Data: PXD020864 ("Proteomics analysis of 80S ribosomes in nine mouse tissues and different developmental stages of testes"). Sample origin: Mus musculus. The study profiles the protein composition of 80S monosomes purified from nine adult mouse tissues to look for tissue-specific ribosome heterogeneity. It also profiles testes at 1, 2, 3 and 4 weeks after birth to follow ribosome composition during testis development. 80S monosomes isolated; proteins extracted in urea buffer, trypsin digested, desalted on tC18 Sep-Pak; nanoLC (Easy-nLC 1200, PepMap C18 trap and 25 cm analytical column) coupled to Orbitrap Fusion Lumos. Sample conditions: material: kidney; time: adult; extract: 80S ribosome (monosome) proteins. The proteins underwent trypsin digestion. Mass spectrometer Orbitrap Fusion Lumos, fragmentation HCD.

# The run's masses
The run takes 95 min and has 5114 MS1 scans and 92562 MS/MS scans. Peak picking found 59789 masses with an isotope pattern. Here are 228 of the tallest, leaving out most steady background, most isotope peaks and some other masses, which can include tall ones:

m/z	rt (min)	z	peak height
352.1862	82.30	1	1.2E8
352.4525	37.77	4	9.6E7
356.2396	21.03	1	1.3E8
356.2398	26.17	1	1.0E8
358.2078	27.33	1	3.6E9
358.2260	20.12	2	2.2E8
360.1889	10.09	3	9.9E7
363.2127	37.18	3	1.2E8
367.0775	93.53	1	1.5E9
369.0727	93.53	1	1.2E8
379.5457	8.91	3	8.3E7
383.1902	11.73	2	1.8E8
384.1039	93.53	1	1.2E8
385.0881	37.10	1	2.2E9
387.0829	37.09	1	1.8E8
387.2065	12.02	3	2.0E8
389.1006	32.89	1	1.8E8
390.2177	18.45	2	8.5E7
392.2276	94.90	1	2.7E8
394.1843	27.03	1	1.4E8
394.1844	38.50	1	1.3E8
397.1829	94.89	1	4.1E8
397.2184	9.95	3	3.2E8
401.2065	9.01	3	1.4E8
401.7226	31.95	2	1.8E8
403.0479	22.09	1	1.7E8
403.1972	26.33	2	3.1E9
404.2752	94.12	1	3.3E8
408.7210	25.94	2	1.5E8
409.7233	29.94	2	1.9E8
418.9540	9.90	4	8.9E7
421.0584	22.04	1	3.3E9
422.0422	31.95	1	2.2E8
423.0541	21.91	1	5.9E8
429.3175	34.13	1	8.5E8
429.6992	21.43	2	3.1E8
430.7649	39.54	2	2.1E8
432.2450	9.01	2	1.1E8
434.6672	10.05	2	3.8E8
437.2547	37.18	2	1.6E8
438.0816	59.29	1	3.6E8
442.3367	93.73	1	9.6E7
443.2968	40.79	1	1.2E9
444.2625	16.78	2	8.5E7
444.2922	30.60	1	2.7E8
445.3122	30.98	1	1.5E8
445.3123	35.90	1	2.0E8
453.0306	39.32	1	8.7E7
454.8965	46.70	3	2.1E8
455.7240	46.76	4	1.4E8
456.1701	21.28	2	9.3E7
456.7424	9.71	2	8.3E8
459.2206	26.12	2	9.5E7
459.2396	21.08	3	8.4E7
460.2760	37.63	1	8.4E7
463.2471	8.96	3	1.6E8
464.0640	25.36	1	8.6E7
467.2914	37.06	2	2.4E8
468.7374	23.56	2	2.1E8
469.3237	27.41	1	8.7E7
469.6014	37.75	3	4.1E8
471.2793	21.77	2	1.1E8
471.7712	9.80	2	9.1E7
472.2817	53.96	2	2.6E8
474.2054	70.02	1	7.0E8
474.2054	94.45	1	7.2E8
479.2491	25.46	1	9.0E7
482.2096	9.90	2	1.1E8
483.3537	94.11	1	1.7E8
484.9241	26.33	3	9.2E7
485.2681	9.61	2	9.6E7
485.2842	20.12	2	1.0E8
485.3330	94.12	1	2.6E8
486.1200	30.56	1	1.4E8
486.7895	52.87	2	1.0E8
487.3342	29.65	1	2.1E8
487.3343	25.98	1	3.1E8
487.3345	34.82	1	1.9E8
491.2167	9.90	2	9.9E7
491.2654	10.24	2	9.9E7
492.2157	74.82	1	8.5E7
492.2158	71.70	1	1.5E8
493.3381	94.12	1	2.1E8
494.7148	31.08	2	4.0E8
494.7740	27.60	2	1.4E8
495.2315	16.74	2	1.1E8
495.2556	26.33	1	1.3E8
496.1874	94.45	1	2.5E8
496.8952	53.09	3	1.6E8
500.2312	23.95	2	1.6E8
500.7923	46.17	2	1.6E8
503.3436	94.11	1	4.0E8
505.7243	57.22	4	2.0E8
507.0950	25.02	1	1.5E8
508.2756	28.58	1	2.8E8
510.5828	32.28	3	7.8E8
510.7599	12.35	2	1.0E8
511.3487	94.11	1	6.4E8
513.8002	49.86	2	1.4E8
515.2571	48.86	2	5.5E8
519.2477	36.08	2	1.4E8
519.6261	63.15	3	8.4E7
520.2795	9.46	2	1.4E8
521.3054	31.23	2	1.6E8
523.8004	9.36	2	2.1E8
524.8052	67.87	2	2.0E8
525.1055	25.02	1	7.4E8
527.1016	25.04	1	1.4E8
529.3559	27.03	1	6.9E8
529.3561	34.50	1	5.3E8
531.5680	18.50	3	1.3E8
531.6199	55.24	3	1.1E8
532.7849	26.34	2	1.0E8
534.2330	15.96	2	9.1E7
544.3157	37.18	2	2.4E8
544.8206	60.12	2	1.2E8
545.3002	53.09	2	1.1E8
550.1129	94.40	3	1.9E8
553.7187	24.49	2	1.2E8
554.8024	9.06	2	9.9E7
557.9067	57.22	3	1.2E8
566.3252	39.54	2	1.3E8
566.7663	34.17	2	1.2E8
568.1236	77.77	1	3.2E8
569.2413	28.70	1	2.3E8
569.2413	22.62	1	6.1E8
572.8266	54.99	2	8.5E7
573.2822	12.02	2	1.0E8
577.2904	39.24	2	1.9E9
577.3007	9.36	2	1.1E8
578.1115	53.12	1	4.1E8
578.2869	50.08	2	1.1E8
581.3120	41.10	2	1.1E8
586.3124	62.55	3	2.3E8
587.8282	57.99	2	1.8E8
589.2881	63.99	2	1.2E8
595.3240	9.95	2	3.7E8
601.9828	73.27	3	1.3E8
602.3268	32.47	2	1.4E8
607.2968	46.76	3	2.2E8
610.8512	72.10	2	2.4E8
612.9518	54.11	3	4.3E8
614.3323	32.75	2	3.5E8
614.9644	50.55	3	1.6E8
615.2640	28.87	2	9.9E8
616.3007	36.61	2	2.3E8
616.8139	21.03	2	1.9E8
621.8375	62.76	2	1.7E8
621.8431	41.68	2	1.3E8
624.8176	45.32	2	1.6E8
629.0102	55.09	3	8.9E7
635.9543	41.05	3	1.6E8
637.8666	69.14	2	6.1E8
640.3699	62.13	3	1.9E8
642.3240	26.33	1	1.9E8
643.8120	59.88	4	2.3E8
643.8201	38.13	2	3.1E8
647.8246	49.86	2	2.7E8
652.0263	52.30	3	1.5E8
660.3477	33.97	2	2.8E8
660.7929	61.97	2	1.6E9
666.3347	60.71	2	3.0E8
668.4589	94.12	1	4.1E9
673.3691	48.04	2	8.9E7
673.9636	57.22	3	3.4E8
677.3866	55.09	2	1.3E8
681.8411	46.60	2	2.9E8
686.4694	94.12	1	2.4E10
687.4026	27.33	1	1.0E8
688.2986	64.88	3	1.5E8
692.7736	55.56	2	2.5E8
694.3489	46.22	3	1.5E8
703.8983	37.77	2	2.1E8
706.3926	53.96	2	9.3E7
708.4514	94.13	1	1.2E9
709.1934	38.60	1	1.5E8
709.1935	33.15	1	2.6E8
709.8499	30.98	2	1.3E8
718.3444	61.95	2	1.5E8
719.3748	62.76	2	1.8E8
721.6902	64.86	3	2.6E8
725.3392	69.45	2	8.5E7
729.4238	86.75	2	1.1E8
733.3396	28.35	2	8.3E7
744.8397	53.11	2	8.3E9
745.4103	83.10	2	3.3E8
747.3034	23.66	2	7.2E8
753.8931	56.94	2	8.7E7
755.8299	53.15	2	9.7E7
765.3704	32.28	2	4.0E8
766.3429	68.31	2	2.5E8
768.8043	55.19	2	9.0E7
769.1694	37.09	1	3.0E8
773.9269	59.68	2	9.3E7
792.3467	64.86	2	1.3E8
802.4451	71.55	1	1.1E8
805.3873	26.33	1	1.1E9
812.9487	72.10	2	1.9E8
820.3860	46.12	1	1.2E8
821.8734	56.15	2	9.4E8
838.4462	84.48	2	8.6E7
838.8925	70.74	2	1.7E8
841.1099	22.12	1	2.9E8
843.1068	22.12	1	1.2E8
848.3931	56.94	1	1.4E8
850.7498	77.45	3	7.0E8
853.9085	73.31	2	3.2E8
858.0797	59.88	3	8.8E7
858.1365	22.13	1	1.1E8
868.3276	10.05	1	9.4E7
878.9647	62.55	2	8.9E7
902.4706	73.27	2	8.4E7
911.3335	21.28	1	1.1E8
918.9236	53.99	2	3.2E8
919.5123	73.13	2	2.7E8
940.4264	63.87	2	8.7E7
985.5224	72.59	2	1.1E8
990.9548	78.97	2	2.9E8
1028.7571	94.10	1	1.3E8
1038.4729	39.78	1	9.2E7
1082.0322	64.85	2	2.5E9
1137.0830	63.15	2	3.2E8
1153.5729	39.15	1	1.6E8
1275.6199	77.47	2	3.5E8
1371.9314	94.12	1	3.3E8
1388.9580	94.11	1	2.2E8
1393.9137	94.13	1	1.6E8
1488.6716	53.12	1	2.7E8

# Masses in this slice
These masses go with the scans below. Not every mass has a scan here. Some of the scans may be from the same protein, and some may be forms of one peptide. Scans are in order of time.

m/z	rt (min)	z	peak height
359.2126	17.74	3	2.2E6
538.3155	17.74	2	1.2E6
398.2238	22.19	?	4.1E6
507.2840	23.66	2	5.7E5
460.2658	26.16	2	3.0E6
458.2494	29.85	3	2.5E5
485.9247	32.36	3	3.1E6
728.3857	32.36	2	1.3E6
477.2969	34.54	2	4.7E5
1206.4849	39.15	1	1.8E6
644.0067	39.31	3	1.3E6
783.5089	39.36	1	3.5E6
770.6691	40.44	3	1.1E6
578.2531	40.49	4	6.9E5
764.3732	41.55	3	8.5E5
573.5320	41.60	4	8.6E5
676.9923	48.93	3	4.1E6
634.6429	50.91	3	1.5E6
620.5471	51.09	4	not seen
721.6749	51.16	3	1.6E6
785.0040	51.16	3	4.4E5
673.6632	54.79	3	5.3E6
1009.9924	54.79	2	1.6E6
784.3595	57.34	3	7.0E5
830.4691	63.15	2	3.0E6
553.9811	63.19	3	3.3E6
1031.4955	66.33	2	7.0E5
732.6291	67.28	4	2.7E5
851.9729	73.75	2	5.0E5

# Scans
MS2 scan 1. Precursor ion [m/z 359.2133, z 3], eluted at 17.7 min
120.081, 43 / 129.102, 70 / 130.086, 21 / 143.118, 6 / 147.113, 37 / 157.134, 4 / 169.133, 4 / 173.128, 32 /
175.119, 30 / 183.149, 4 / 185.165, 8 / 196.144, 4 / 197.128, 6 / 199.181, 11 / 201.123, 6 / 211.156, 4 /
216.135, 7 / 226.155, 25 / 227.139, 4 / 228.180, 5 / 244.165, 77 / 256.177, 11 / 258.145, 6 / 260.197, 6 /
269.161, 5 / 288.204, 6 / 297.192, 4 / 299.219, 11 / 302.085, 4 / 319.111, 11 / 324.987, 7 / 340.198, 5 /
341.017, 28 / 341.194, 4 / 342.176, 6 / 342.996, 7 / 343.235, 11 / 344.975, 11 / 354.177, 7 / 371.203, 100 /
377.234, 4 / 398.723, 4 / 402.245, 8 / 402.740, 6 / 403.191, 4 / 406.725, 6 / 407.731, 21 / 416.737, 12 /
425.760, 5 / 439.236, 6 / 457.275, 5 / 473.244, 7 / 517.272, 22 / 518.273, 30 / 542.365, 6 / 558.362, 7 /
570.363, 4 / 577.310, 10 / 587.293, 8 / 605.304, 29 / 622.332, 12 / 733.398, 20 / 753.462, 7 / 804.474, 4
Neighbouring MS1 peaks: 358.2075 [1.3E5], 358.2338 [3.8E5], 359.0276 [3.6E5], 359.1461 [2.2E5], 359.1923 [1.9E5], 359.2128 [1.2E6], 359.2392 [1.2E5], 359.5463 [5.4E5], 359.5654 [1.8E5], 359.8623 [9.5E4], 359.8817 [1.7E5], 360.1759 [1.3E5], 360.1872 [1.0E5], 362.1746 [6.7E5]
Annotated peaks:
y1 +K	147.11
y2 +P	244.17
y3 +V	343.24
y5 +SK	558.36
b2 +RV	256.18
b3 +D	371.20
b4 +F	518.27
b5 +S	605.30
b6 +K	733.40
b7^2 +V	416.74
y1-H2O	129.10
y1-NH3	130.09
y2-H2O	226.16
y2-NH3	227.14
b2-NH3^2	120.08
b3-NH3	354.18
b5-H2O	587.29
b7-H2O^2	407.73
a2	228.18
a5	577.31
internal VP-CO	169.13
internal VP	197.13
internal SK	216.14
Interpretation: RVDFSKVPK, probability 99%
Protein: Acetyl-CoA acetyltransferase, mitochondrial (Acat1, Q8QZT1)

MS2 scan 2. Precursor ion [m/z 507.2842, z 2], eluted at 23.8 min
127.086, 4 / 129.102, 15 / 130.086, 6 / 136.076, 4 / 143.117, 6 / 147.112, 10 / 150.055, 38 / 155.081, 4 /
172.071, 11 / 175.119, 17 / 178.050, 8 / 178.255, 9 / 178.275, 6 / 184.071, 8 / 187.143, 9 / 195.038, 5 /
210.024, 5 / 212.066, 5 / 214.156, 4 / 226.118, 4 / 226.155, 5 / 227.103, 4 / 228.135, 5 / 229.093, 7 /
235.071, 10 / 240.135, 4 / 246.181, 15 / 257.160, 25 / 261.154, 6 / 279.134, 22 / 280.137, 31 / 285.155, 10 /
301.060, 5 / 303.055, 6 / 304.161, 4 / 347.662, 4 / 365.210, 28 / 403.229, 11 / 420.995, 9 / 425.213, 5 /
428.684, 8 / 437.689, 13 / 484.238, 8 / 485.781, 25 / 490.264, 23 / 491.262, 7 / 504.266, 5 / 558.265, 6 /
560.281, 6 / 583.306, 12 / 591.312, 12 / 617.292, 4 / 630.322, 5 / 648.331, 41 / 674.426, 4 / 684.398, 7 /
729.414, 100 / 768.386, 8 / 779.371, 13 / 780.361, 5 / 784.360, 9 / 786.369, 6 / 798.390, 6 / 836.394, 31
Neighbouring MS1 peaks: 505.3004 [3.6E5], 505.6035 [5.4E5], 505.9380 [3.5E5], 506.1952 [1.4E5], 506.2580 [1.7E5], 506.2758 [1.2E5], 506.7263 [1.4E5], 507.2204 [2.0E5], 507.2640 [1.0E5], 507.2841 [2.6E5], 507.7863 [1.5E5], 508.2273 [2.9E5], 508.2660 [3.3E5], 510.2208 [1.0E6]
Annotated peaks:
y1 +K	147.11
y2 +V	246.18
y4 +EE	504.27
y6 +PK	729.41
y6^2	365.21
b2 +(carb)-AG	172.07
b3 +I	285.16
b7	768.39
y1-H2O	129.10
y1-NH3	130.09
a3	257.16
internal PKEE	484.24
internal PKEEV	583.31
Interpretation: (carb)-AGIPKEEVK, probability 75%
Protein: Acetyl-CoA acetyltransferase, mitochondrial (Acat1, Q8QZT1), if the peptide is right

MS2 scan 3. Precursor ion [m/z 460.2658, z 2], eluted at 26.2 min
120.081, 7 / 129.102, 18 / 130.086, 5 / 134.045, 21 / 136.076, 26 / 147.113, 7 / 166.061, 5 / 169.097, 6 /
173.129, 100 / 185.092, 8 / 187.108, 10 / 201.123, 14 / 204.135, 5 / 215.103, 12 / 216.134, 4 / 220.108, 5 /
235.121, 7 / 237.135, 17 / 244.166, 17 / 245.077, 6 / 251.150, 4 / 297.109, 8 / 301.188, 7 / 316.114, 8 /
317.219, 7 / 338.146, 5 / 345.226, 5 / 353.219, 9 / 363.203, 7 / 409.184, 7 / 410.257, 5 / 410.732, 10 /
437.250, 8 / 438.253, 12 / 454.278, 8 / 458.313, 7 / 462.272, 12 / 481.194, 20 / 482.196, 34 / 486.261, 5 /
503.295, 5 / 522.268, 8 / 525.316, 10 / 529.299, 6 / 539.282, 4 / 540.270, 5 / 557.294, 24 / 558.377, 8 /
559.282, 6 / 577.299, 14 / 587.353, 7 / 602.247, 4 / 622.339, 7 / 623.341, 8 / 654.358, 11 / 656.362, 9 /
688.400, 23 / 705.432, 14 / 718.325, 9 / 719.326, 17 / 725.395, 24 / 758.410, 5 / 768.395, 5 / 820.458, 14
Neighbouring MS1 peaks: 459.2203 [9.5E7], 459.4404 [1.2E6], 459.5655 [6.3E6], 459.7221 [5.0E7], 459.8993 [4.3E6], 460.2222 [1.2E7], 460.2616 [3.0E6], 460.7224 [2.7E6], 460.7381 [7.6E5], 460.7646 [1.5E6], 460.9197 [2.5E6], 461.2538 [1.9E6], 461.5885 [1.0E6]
Relative to scan 1, this peptide measures about 156.10 Da lighter. The peaks in common include that scan's y1 and y2. Shifted by that mass: that scan's b3 to 215.10 (b2 here), b6 to 577.30 (b5 here).
Annotated peaks:
y1 +K	147.11
y2 +P	244.17
y6	705.43
y6^2	353.22
y7 +D	820.46
y7^2	410.73
b2 +VD	215.10
b5 +FSK	577.30
y1-H2O	129.10
y1-NH3	130.09
y6-NH3	688.40
b5-H2O	559.28
a2	187.11
internal FSK	363.20
internal FSKV	462.27
imm. F	120.08
Interpretation: VDFSKVPK, probability 99%
Protein: Acetyl-CoA acetyltransferase, mitochondrial (Acat1, Q8QZT1)
Likely interfering peptide: KLDEAVAEAHLGK (3+), giving y2 204.14, y3 317.22, y4 454.28, y5 525.32, b5 557.29, y6 654.36, b6 656.36, y7 725.40

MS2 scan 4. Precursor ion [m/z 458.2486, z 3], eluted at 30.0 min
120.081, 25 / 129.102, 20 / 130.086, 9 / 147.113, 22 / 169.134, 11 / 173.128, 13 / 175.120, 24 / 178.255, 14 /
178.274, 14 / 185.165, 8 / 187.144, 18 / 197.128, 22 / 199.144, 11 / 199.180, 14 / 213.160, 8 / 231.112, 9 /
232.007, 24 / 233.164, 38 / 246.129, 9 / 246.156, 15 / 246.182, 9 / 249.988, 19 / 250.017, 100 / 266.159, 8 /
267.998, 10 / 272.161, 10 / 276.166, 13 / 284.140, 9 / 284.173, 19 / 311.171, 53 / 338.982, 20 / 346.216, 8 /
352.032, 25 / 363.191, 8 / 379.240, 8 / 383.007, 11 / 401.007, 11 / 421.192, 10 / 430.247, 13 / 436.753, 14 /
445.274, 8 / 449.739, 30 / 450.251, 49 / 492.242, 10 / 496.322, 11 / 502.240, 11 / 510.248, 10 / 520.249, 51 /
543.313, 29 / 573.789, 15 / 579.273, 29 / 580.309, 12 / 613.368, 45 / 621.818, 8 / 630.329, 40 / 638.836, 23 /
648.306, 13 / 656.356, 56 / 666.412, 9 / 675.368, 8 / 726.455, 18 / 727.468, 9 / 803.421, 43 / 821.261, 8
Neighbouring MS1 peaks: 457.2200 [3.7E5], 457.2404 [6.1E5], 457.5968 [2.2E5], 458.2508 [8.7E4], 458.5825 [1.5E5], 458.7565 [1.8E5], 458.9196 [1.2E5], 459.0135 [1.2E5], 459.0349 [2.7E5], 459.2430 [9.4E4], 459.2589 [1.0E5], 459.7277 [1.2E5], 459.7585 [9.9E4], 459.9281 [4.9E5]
Annotated peaks: none
Interpretation: not identified

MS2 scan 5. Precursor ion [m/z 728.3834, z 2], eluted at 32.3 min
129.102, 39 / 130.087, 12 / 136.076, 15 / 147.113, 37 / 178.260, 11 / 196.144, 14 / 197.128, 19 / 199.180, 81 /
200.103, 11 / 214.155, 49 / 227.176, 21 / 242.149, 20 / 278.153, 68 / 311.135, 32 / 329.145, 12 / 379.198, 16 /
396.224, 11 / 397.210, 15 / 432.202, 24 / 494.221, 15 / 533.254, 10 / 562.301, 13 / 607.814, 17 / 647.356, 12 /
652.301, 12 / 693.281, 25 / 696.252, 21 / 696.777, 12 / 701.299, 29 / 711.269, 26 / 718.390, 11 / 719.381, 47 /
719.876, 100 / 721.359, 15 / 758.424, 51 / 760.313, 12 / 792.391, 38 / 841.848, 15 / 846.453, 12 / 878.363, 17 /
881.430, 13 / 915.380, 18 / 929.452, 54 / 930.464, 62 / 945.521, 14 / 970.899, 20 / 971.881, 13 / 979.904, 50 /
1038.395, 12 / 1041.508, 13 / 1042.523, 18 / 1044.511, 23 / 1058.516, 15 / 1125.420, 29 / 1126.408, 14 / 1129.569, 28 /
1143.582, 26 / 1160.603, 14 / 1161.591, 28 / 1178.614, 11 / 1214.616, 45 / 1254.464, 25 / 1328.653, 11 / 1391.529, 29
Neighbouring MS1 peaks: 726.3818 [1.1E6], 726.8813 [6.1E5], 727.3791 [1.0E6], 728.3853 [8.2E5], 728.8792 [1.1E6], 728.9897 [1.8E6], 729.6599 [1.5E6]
Annotated peaks:
y1 +K	147.11
y2 +M	278.15
y4 +TD	494.22
y6 +QV	721.36
y7 +A	792.39
y8 +H	929.45
y9 +L	1042.52
y10 +T	1143.58
y11 +A	1214.62
y11^2	607.81
b2 +QI	242.15
b11	1178.61
y1-H2O	129.10
y1-NH3	130.09
b4-H2O	396.22
b4-NH3	397.21
b6-NH3	647.36
b7-NH3	718.39
b8-NH3	846.45
b9-NH3	945.52
b11-H2O	1160.60
b11-NH3	1161.59
a2	214.16
precursor-H2O^2	719.38
precursor-NH3^2	719.88
internal AQ	200.10
Interpretation: QIATLHAQVTDMK, probability 99%
Protein: Myosin-9 (Myh9, Q8VDD5)
Likely interfering peptide: LIEFYKHESC(cam)GQC(cam)TPC(cam)R (3+), giving b2 227.18, y3 432.20, y5 693.28, y7 878.36, y8 1038.40, y9 1125.42, y10 1254.46, y11 1391.53

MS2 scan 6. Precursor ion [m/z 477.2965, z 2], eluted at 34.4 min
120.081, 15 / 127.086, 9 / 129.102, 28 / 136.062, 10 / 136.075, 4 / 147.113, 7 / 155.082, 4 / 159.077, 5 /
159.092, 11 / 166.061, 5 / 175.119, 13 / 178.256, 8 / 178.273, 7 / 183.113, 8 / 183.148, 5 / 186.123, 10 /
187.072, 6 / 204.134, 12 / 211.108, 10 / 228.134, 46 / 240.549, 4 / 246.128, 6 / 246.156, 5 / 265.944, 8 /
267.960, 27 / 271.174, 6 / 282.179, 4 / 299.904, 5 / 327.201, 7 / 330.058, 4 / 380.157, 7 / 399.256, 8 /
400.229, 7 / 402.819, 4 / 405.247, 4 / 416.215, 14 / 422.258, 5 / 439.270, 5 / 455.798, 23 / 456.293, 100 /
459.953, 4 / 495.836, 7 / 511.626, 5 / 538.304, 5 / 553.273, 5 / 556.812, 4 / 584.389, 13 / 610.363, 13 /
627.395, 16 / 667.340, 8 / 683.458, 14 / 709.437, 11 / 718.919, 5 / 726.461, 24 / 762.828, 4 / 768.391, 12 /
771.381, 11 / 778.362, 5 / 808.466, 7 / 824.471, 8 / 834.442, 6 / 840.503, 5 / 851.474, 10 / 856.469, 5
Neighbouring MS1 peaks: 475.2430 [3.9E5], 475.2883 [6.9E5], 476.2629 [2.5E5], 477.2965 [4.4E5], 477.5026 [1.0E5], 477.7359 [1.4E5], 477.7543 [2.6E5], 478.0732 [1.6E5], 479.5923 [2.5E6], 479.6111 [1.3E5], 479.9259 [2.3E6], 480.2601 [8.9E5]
Annotated peaks:
y1 +R	175.12
y2 +A	246.16
y4 +PL	456.29
y5 +K(carb)	627.40
y6 +V	726.46
y7 +N	840.50
b2 +LN	228.13
b3 +V	327.20
y4-NH3	439.27
y5-NH3	610.36
y6-NH3	709.44
b2-NH3	211.11
internal PLA	282.18
Interpretation: LNVK(carb)PLAR, probability 90%
Protein: Acetyl-CoA acetyltransferase, mitochondrial (Acat1, Q8QZT1)

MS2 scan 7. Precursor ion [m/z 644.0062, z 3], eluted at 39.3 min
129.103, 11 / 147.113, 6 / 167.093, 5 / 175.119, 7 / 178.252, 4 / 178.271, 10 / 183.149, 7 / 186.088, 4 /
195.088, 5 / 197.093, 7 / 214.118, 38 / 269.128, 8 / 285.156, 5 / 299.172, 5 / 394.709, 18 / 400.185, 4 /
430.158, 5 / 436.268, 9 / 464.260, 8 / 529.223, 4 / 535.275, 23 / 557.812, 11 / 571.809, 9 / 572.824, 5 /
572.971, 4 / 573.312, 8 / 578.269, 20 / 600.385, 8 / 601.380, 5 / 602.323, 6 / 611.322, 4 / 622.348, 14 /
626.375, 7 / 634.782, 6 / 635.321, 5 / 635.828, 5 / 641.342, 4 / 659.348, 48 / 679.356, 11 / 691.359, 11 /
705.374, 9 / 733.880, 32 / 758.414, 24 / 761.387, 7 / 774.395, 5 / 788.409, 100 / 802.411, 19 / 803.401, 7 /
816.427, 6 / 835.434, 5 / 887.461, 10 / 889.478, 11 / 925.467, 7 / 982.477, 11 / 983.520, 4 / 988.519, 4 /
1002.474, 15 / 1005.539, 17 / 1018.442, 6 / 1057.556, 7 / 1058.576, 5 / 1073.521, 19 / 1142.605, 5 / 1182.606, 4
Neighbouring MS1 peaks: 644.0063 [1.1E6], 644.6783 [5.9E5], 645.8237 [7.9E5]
Annotated peaks:
y1 +R	175.12
y6	578.27
y7 +I	691.36
y8 +P	788.41
y8^2	394.71
y9 +H	925.47
y10 +G	982.48
y12 +SL	1182.61
y13^2 +V	641.34
y16^2 +GGA	733.88
y17^2 +H	802.41
y17^3	535.28
y18^3 +I	572.97
b2 +VN	214.12
b4 +IH	464.26
b9	835.43
b11 +LG	1005.54
b12 +H	1142.61
b12^2	571.81
b15^2 +PIG	705.37
b2-NH3	197.09
b11-NH3	988.52
b13-H2O^2	611.32
a4	436.27
internal HG-CO	167.09
internal GGA	186.09
internal HG	195.09
Interpretation: VNIHGGAVSLGHPIGMSGAR, probability 99%
Protein: Acetyl-CoA acetyltransferase, mitochondrial (Acat1, Q8QZT1)
Likely interfering peptide: VNADEVGGEALGR (2+), giving b3 285.16, b4 400.19, b5 529.22, y6 602.32, y7 659.35, y8 758.41, y9 887.46, y11 1073.52

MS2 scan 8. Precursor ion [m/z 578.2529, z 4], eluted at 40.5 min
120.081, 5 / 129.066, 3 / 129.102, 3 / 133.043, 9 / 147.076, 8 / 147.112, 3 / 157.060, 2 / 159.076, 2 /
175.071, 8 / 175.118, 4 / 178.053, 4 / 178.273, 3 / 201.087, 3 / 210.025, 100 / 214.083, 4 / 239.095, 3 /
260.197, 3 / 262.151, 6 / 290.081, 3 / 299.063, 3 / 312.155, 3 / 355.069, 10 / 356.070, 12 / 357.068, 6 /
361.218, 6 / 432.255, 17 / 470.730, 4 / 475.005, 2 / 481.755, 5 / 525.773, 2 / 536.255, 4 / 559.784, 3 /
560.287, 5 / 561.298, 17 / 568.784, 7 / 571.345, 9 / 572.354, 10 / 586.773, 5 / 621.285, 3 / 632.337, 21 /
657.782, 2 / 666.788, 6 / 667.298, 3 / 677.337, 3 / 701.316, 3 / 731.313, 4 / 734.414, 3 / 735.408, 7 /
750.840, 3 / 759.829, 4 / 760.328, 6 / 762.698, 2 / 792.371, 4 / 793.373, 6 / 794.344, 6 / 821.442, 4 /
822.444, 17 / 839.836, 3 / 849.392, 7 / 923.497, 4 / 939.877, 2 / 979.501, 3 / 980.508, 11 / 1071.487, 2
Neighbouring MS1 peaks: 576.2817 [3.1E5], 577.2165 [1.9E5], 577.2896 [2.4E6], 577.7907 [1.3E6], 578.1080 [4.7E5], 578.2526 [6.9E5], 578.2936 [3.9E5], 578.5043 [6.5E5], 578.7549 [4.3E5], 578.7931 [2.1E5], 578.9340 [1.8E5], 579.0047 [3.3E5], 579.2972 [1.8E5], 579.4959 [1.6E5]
Annotated peaks:
y1 +R	175.12
y2 +S	262.15
y3 +V	361.22
y4 +A	432.26
y5 +E	561.30
y6 +A	632.34
y7 +C(cam)	792.37
y8 +G	849.39
b8^2	470.73
b9 +M	1071.49
b9^2	536.26
b10^2 +T	586.77
b11^2 +C(cam)	666.79
b12^2 +E	731.31
b13^2 +G	759.83
b14^2 +C(cam)	839.84
b16^2 +AE	939.88
b11-H2O^2	657.78
imm. F	120.08
imm. C(cam)	133.04
b13^2 iso1	760.33
Interpretation: PKHEFSVDMTC(cam)EGC(cam)AEAVSR, probability 99%
Protein: Copper transport protein ATOX1 (Atox1, O08997)

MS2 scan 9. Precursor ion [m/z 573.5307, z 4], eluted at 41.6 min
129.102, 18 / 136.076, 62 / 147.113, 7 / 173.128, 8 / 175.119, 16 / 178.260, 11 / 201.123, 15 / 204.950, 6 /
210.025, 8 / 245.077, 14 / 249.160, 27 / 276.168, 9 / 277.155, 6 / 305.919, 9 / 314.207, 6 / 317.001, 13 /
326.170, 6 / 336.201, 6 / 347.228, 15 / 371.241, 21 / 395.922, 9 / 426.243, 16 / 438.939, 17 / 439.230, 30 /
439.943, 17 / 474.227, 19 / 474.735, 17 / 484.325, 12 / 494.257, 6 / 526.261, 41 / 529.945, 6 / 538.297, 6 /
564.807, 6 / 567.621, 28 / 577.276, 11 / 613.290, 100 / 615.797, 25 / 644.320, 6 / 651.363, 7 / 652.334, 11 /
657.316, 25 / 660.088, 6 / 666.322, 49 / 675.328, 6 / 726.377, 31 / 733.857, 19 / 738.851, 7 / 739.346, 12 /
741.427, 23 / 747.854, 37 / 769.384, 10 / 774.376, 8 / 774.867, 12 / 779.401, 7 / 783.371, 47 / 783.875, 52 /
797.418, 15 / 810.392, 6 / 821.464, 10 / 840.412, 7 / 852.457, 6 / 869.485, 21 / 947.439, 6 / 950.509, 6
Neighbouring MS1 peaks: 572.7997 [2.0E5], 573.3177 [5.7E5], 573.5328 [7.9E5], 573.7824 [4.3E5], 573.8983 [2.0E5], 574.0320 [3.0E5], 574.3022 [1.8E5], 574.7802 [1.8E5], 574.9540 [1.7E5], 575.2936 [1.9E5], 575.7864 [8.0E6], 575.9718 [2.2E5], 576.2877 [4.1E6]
Annotated peaks:
y1 +R	175.12
y2 +T	276.17
y3 +Y	439.23
y4 +S	526.26
y5 +S	613.29
y6 +L	726.38
y7 +A	797.42
b8^2	494.26
b10^2 +QD	615.80
b11^2 +T	666.32
b12^2 +Y	747.85
b13^2 +A	783.37
y7-H2O	779.40
b11-H2O^2	657.32
b12-H2O^2	738.85
b12-NH3^2	739.35
b13-H2O^2	774.38
b13-NH3^2	774.87
internal IS-CO	173.13
internal IS	201.12
imm. Y	136.08
b13^2 iso1	783.88
Interpretation: KMNISRQEQDTYALSSYTR, probability 99%
Protein: Acetyl-CoA acetyltransferase, mitochondrial (Acat1, Q8QZT1)
Likely interfering peptide: YLQQELPVR (2+), giving b2 277.16, y3 371.24, y4 484.33, y6 741.43, y7 869.49

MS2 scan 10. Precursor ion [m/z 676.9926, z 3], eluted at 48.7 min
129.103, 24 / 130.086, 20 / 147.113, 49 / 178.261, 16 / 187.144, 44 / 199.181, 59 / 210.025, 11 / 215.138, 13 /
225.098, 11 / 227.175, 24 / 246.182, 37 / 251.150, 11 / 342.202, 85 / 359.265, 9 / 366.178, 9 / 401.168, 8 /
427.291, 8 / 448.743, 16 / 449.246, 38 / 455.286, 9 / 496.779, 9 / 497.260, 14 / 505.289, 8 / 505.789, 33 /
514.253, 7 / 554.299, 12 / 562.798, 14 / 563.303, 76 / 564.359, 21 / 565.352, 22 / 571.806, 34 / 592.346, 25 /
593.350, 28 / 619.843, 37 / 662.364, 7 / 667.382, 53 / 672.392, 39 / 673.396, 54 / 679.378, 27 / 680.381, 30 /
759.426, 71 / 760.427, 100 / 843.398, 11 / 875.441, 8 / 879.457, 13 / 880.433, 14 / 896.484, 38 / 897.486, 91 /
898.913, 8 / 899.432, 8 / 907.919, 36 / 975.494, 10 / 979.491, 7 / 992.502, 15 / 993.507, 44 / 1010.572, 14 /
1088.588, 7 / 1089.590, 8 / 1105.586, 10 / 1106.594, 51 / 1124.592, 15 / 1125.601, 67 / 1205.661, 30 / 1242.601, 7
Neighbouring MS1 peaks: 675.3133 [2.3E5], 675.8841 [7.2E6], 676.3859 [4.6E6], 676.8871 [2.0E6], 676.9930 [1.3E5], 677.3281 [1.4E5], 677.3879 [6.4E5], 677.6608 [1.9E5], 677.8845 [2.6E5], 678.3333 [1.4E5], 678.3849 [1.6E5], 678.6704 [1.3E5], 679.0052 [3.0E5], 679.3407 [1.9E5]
Annotated peaks:
y7	875.44
y10 +THE	1242.60
y14^2	843.40
y15^2 +E	907.92
b2 +TL	215.14
y15-H2O^2	898.91
a2	187.14
Interpretation: TLEDEAKTHEAQIQEMR, probability 90%
Protein: Myosin-9 (Myh9, Q8VDD5)

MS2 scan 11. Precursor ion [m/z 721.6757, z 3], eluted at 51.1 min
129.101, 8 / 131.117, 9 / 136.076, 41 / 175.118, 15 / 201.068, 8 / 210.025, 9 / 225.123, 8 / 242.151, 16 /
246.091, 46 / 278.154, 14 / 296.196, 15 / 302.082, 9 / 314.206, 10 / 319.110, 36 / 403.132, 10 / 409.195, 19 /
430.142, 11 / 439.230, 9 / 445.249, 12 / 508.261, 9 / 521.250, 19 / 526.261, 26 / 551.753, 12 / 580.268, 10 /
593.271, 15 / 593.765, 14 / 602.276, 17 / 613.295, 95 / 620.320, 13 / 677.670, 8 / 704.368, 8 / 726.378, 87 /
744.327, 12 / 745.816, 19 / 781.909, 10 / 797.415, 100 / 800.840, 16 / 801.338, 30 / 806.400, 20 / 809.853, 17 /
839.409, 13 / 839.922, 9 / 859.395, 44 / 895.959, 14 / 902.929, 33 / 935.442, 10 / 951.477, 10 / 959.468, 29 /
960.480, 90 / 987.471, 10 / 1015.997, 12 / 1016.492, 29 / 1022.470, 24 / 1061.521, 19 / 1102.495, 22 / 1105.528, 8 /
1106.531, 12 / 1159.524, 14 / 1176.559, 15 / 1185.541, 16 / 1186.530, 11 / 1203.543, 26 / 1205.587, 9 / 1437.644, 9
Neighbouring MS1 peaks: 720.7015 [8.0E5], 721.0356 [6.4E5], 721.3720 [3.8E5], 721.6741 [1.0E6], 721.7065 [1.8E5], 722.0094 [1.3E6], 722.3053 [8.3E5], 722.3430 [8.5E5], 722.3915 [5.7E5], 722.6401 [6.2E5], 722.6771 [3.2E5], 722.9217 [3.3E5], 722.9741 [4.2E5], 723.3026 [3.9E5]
Against scan 9, this peptide measures about 128.09 Da lighter. Recurring here: that scan's y1, y3, y4, y5, y6 and y7. Shifted by that mass, divided by the ion's charge: that scan's b10^2 to 551.75 (b9^2 here), b11^2 to 602.28 (b10^2 here).
Annotated peaks:
y1 +R	175.12
y3 +YT	439.23
y4 +S	526.26
y5 +S	613.30
y6 +L	726.38
y7 +A	797.42
y8 +Y	960.48
y9 +T	1061.52
y10 +D	1176.56
y15^2	902.93
y16^2 +I	959.47
y17^2 +N	1016.49
b2 +MN	246.09
b8	987.47
b9 +D	1102.50
b9^2	551.75
b10 +T	1203.54
b10^2	602.28
b12 +YA	1437.64
y10-NH3	1159.52
y10-NH3^2	580.27
b10-H2O	1185.54
b10-H2O^2	593.27
b10-NH3^2	593.77
imm. Y	136.08
Interpretation: MNISRQEQDTYALSSYTR, probability 99%
Protein: Acetyl-CoA acetyltransferase, mitochondrial (Acat1, Q8QZT1)

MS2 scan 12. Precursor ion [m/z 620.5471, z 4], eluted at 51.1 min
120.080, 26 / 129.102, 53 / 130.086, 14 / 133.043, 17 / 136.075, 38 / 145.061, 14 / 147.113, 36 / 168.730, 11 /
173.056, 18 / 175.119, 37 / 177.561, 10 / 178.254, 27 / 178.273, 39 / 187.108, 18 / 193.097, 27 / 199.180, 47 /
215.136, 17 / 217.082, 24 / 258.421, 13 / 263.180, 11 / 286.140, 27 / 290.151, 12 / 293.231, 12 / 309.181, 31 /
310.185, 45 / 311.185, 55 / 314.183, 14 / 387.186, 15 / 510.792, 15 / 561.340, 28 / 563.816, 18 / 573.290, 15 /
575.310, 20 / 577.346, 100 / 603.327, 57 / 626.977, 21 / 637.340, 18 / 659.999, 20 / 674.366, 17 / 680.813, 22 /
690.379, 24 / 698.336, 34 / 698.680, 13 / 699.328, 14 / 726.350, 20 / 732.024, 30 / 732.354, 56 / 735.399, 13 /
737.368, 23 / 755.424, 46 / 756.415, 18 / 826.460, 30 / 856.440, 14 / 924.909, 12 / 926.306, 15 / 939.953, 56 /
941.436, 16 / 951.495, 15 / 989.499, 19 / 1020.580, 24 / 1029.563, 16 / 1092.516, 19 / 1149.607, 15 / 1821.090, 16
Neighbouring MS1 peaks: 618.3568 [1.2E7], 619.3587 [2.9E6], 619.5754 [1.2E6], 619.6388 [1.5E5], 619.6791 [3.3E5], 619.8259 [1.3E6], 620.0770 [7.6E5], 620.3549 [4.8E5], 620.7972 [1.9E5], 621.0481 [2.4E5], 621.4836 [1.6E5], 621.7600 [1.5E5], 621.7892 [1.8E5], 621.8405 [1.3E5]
Annotated peaks:
y1 +K	147.11
y5	561.34
y6 +E	690.38
y10	1092.52
y12^2 +HM	680.81
y16^2	939.95
y16^3	626.98
y17^2 +V	989.50
y17^3	660.00
y18^3 +D	698.34
y19^3 +T	732.02
b2 +DG	173.06
b3 +L	286.14
b4 +T	387.19
y1-H2O	129.10
y1-NH3	130.09
a2	145.06
imm. C(cam)	133.04
imm. Y	136.08
y19^3 iso1	732.35
Interpretation: DGLTDVYNKIHMGNC(cam)AENTAKK, probability 90%
Protein: Acetyl-CoA acetyltransferase, mitochondrial (Acat1, Q8QZT1)

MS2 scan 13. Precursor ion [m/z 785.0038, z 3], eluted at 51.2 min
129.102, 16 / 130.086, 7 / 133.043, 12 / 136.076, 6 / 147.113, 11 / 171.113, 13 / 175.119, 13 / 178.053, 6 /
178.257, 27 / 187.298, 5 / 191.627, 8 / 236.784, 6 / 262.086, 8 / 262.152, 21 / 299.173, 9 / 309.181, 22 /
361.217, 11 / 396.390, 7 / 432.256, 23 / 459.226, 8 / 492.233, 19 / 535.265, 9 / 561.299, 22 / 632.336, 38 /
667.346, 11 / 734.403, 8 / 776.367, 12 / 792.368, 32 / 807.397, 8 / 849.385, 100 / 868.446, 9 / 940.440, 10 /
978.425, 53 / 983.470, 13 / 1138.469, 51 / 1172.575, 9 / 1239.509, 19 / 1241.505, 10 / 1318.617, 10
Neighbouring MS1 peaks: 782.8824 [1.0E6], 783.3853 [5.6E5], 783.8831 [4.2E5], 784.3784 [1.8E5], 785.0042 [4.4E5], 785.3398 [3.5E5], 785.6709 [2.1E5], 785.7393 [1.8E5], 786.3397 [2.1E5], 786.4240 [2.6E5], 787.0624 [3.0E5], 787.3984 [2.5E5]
Against scan 8, the neutral mass is about 43.01 Da heavier. Shared peaks include that scan's y1, y2, y3, y4, y5, y6, y7 and y8. Shifted by that mass, divided by the ion's charge: that scan's b8^2 to 492.23.
Annotated peaks:
y1 +R	175.12
y2 +S	262.15
y3 +V	361.22
y4 +A	432.26
y5 +E	561.30
y6 +A	632.34
y7 +C(cam)	792.37
y8 +G	849.39
y9 +E	978.43
y10 +C(cam)	1138.47
y11 +T	1239.51
b4	535.27
b8	983.47
b8^2	492.23
internal AV	171.11
internal TC(cam)	262.09
imm. C(cam)	133.04
Interpretation: PK(carb)HEFSVDMTC(cam)EGC(cam)AEAVSR, probability 70% / (carb)-PKHEFSVDMTC(cam)EGC(cam)AEAVSR, probability 20%
Same sequence; the site is what is uncertain.
Protein: Copper transport protein ATOX1 (Atox1, O08997)

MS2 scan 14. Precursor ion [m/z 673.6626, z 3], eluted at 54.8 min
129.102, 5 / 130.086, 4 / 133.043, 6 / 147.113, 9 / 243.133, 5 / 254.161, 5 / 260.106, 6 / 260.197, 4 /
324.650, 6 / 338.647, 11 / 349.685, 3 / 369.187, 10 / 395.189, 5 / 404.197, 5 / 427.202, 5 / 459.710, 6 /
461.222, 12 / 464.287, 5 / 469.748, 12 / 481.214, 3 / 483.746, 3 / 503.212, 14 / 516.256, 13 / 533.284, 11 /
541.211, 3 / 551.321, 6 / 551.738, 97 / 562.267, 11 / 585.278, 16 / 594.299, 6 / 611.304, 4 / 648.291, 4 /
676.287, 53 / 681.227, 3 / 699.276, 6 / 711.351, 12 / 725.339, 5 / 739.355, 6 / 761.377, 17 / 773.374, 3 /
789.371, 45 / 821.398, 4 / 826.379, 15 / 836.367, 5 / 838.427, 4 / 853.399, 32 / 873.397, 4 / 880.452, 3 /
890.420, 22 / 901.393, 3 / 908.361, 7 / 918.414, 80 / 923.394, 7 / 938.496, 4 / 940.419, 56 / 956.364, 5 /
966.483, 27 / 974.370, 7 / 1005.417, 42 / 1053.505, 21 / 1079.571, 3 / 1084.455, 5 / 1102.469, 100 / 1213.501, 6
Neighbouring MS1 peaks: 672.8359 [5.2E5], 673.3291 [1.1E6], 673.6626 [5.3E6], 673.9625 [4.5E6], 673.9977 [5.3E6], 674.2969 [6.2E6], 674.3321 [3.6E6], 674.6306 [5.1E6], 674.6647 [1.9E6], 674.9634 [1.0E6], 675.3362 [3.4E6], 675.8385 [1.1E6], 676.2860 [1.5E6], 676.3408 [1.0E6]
Annotated peaks:
y1 +K	147.11
y2 +I	260.20
y4 +GF	464.29
y5 +S	551.32
y6 +C(cam)	711.35
y7 +D	826.38
y8 +N	940.42
y9 +I	1053.51
y13^2	773.37
y15^2 +IT	880.45
b3 +GAM	260.11
b6 +ITH	611.30
b7 +Q	739.36
b8 +N	853.40
b8^2	427.20
b9 +I	966.48
b9^2	483.75
b10 +I	1079.57
y1-H2O	129.10
y1-NH3	130.09
y8-NH3	923.39
b8-NH3	836.37
internal THQN	481.21
imm. C(cam)	133.04
Interpretation: GAMITHQNIINDC(cam)SGFIK, probability 99%
Protein: Long-chain-fatty-acid--CoA ligase 1 (Acsl1, P41216)

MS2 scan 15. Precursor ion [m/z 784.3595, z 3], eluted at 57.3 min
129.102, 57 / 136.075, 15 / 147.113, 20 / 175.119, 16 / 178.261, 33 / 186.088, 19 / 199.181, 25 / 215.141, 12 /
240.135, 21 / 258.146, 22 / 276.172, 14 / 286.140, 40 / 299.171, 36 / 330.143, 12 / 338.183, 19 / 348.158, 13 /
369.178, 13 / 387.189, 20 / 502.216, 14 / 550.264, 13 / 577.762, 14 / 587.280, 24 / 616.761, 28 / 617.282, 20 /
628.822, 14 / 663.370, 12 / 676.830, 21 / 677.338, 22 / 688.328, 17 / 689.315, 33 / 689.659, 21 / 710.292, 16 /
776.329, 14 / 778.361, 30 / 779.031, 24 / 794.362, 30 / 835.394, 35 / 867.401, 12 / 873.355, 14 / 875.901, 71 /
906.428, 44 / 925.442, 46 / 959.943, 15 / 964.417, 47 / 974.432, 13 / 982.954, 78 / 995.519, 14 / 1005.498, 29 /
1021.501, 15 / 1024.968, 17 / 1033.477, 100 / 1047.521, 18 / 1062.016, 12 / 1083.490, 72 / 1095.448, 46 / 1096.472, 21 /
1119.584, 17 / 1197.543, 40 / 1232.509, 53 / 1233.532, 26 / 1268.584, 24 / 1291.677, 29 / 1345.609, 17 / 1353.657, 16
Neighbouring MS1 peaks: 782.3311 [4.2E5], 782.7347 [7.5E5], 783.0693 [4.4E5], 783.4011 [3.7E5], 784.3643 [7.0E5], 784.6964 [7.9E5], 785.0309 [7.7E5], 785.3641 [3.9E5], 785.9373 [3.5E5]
Relative to scan 12, the neutral mass is about 128.10 Da lighter. Shared peaks include scan 12's b3, b4 and y1. Moved by the same mass, divided by the ion's charge: that scan's y10 to 964.42 (y9 here), y12^2 to 616.76 (y11^2 here), y16^2 to 875.90 (y15^2 here), y17^2 to 925.44 (y16^2 here).
Annotated peaks:
y1 +K	147.11
y9	964.42
y10 +M	1095.45
y11 +H	1232.51
y11^2	616.76
y12 +I	1345.61
y14^2 +NK	794.36
y15^2 +Y	875.90
y16^2 +V	925.44
y17^2 +D	982.95
y18^2 +T	1033.48
b3 +DGL	286.14
b4 +T	387.19
b5 +D	502.22
b10	1119.58
b11^2 +H	628.82
b17^2	959.94
y1-H2O	129.10
y7-NH3	776.33
y15-NH3^2	867.40
y17-NH3^2	974.43
y18-NH3^2	1024.97
b4-H2O	369.18
a3	258.15
precursor-H2O^3	778.36
internal LT	215.14
imm. Y	136.08
Interpretation: DGLTDVYNKIHMGNC(cam)AENTAK, probability 99%
Protein: Acetyl-CoA acetyltransferase, mitochondrial (Acat1, Q8QZT1)
Likely interfering peptide: NALANPLYC(cam)PDYR (2+), giving y1 175.12, b2 186.09, b3 299.17, y2 338.18, y4 550.26, y5 710.29, y6 873.36, y8 1083.49, y9 1197.54, y10 1268.58

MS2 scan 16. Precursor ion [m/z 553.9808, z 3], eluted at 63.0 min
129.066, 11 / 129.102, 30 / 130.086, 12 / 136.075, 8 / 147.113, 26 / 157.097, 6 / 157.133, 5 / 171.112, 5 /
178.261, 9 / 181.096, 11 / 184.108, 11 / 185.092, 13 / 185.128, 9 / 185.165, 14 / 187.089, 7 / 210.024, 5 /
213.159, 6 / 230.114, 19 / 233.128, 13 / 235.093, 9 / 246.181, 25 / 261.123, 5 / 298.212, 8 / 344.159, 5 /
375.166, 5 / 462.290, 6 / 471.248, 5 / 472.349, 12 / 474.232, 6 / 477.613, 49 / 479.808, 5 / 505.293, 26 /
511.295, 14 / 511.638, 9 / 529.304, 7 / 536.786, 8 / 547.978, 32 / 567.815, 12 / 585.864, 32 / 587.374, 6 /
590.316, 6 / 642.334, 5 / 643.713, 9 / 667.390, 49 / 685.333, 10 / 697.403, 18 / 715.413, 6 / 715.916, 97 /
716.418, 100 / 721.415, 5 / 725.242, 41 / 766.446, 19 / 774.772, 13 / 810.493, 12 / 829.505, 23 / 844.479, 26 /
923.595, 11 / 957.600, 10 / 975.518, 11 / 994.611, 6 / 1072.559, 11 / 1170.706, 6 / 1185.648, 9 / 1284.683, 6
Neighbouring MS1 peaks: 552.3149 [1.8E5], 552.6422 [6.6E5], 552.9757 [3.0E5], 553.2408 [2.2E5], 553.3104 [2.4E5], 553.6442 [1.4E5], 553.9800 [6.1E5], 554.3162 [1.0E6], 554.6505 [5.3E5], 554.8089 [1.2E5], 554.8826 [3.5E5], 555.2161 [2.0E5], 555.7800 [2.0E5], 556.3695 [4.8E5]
Annotated peaks:
y1 +K	147.11
y2 +V	246.18
y4 +LI	472.35
y5 +D	587.37
y6 +E	716.42
y7 +L	829.51
y8 +K	957.60
y11 +GGV	1170.71
y11^2	585.86
y12^2 +Y	667.39
y13^2 +P	715.92
y13^3	477.61
y14^2 +T	766.45
y14^3	511.30
b2 +GA	129.07
b3 +T	230.11
y1-H2O	129.10
y1-NH3	130.09
b8-H2O	685.33
b13-H2O^2	642.33
precursor-H2O^3	547.98
internal GV	157.10
internal IV-CO	185.17
internal IV	213.16
internal PY-CO	233.13
internal PY	261.12
internal PYGG	375.17
internal LEDL	471.25
internal PYGGV	474.23
imm. Y	136.08
Interpretation: GATPYGGVKLEDLIVK, probability 99%
Protein: Acetyl-CoA acetyltransferase, mitochondrial (Acat1, Q8QZT1)

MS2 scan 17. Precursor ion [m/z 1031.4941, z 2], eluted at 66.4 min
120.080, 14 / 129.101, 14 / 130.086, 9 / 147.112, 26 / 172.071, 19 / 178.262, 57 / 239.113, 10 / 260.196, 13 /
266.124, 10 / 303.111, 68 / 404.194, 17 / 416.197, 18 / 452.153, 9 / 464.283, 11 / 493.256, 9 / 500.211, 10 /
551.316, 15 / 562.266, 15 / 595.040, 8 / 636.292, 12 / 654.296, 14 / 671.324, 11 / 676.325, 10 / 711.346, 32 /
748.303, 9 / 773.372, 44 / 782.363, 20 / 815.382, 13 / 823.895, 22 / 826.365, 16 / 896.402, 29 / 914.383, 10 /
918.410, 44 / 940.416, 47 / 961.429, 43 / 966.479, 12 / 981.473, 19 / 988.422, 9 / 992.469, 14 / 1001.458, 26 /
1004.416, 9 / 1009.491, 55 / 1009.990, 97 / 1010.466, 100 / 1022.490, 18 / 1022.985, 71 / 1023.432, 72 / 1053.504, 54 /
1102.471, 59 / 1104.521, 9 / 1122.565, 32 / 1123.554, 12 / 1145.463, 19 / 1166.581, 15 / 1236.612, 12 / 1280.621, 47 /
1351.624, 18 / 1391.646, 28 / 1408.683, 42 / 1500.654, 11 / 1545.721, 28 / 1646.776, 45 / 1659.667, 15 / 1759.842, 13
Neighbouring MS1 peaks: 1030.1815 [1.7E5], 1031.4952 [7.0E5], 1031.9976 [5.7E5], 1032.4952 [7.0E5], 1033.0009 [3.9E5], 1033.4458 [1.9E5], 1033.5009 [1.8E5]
Compared with scan 14, this peptide measures about 43.01 Da heavier. Recurring here: scan 14's y2, y4, y5, y6, y7, y8, y9 and y13^2. Shifted by that mass: that scan's b3 to 303.11, b6 to 654.30, b7 to 782.36, b8 to 896.40, b9 to 1009.49.
Annotated peaks:
y1 +K	147.11
y2 +I	260.20
y4 +GF	464.28
y5 +S	551.32
y6 +C(cam)	711.35
y7 +D	826.37
y8 +N	940.42
y9 +I	1053.50
y10 +I	1166.58
y11 +N	1280.62
y12 +Q	1408.68
y13 +H	1545.72
y13^2	773.37
y14 +T	1646.78
y14^2	823.90
y17^2 +AMI	981.47
b2 +(carb)-GA	172.07
b3 +M	303.11
b4 +I	416.20
b6 +TH	654.30
b7 +Q	782.36
b8 +N	896.40
b9 +I	1009.49
b10 +I	1122.57
b11 +N	1236.61
b12 +D	1351.62
b12^2	676.33
y1-H2O	129.10
y1-NH3	130.09
y12-NH3	1391.65
y14-NH3^2	815.38
b6-H2O	636.29
b9-NH3	992.47
precursor-H2O^2	1022.49
precursor-NH3^2	1022.99
internal TH	239.11
internal HQ	266.12
imm. F	120.08
Interpretation: (carb)-GAMITHQNIINDC(cam)SGFIK, probability 70%
Protein: Long-chain-fatty-acid--CoA ligase 1 (Acsl1, P41216), if the peptide is right

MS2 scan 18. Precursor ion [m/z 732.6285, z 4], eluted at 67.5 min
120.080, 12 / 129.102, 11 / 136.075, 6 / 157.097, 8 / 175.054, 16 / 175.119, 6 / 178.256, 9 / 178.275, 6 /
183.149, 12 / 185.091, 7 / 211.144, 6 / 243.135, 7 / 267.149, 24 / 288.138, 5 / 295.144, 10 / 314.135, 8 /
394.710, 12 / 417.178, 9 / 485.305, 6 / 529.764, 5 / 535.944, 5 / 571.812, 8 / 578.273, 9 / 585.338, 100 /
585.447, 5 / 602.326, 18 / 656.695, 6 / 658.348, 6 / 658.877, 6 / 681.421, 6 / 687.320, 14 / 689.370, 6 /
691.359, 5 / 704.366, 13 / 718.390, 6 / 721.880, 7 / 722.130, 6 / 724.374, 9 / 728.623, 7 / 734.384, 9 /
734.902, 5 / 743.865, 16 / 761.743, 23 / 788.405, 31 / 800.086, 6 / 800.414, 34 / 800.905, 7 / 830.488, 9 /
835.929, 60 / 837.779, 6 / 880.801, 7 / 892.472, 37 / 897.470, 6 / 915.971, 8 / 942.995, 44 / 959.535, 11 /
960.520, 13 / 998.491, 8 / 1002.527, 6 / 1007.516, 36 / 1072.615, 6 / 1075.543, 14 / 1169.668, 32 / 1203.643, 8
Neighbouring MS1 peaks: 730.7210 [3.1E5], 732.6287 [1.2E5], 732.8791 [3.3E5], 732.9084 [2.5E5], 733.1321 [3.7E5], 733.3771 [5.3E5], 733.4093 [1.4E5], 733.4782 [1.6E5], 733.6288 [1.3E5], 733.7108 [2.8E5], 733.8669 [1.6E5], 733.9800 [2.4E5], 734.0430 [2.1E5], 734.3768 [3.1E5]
Annotated peaks:
y1 +R	175.12
y6	578.27
y7 +I	691.36
y8 +P	788.41
y8^2	394.71
y19^2	915.97
y23^3	761.74
y24^3 +D	800.09
y25^3 +I	837.78
y26^3 +E	880.80
b1 +(carb)-M	175.05
b2 +L	288.14
b3 +E	417.18
b8	998.49
Interpretation: (carb)-MLEIDPQKVNIHGGAVSLGHPIGMSGAR, probability 40%
Protein: Acetyl-CoA acetyltransferase, mitochondrial (Acat1, Q8QZT1), if the peptide is right

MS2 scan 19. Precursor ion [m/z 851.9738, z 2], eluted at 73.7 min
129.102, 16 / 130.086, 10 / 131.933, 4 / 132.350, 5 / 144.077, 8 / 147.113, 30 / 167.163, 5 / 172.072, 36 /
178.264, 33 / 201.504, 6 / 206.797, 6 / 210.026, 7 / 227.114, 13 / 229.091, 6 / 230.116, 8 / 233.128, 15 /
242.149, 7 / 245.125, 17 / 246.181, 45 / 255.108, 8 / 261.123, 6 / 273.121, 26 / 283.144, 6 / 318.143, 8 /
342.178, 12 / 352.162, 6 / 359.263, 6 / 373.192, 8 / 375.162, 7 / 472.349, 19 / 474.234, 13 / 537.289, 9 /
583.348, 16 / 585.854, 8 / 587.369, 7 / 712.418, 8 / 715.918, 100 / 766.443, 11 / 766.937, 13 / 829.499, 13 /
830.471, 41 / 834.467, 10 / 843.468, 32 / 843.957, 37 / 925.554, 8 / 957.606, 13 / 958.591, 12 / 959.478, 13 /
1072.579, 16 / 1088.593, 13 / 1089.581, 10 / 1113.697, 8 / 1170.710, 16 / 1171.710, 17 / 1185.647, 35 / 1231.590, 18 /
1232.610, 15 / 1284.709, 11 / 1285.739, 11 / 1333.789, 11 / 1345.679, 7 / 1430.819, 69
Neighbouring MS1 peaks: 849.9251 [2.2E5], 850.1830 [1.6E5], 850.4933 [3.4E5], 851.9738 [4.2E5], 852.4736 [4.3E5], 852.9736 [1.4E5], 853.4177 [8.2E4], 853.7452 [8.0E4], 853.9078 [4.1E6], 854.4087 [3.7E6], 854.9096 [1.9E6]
Relative to scan 16, the neutral mass is about 43.01 Da heavier. The peaks in common include scan 16's y4, y5, y7, y8, y11, y11^2, y13^2 and y14^2. Moved by the same mass: that scan's b3 to 273.12.
Annotated peaks:
y1 +K	147.11
y2 +V	246.18
y3 +I	359.26
y4 +L	472.35
y5 +D	587.37
y7 +LE	829.50
y8 +K	957.61
y10 +GV	1113.70
y11 +G	1170.71
y11^2	585.85
y12 +Y	1333.79
y13 +P	1430.82
y13^2	715.92
y14^2 +T	766.44
b2 +(carb)-GA	172.07
b3 +T	273.12
b12	1231.59
y1-H2O	129.10
y1-NH3	130.09
b3-H2O	255.11
b4-H2O	352.16
a2	144.08
a3	245.13
precursor-NH3^2	843.47
internal PY-CO	233.13
internal PY	261.12
internal PYG	318.14
internal PYGGV	474.23
y11 iso1	1171.71
Interpretation: (carb)-GATPYGGVKLEDLIVK, probability 85%
Protein: Acetyl-CoA acetyltransferase, mitochondrial (Acat1, Q8QZT1)

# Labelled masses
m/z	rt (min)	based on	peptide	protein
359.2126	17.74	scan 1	RVDFSKVPK	Acat1
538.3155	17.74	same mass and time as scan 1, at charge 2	RVDFSKVPK	Acat1
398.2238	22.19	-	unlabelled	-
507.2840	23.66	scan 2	(carb)-AGIPKEEVK (uncertain)	Acat1, if the peptide is right
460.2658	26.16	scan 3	VDFSKVPK	Acat1
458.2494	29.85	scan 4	unlabelled	-
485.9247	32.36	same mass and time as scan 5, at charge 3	QIATLHAQVTDMK	Myh9
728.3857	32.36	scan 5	QIATLHAQVTDMK	Myh9
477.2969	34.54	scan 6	LNVK(carb)PLAR	Acat1
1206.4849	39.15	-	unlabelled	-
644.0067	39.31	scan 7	VNIHGGAVSLGHPIGMSGAR	Acat1
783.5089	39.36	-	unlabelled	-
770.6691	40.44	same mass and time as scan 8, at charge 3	PKHEFSVDMTC(cam)EGC(cam)AEAVSR	Atox1
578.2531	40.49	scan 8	PKHEFSVDMTC(cam)EGC(cam)AEAVSR	Atox1
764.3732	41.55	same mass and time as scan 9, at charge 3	KMNISRQEQDTYALSSYTR	Acat1
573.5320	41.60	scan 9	KMNISRQEQDTYALSSYTR	Acat1
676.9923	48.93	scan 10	TLEDEAKTHEAQIQEMR	Myh9
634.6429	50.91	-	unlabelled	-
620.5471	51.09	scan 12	DGLTDVYNKIHMGNC(cam)AENTAKK	Acat1
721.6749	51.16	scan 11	MNISRQEQDTYALSSYTR	Acat1
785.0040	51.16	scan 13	PK(carb)HEFSVDMTC(cam)EGC(cam)AEAVSR (site uncertain)	Atox1
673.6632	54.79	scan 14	GAMITHQNIINDC(cam)SGFIK	Acsl1
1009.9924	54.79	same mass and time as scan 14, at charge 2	GAMITHQNIINDC(cam)SGFIK	Acsl1
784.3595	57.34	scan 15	DGLTDVYNKIHMGNC(cam)AENTAK	Acat1
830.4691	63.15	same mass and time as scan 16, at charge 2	GATPYGGVKLEDLIVK	Acat1
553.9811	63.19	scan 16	GATPYGGVKLEDLIVK	Acat1
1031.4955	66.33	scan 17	(carb)-GAMITHQNIINDC(cam)SGFIK (uncertain)	Acsl1, if the peptide is right
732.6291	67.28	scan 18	(carb)-MLEIDPQKVNIHGGAVSLGHPIGMSGAR (only a guess)	Acat1, if the peptide is right
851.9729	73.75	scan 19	(carb)-GATPYGGVKLEDLIVK	Acat1

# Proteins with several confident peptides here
- Scans 1, 3, 6, 7, 9, 11, 12, 15, 16 and 19: 9 peptides of Acetyl-CoA acetyltransferase, mitochondrial (Acat1, Q8QZT1). These scans cover residues 163-218, 255-263, 301-308 and 371-390 of its 424 residues. Scans 2 and 18 may belong here too.
- Scans 5 and 10: 2 peptides of Myosin-9 (Myh9, Q8VDD5). These scans cover residues 1175-1191 and 1358-1370 of its 1960 residues.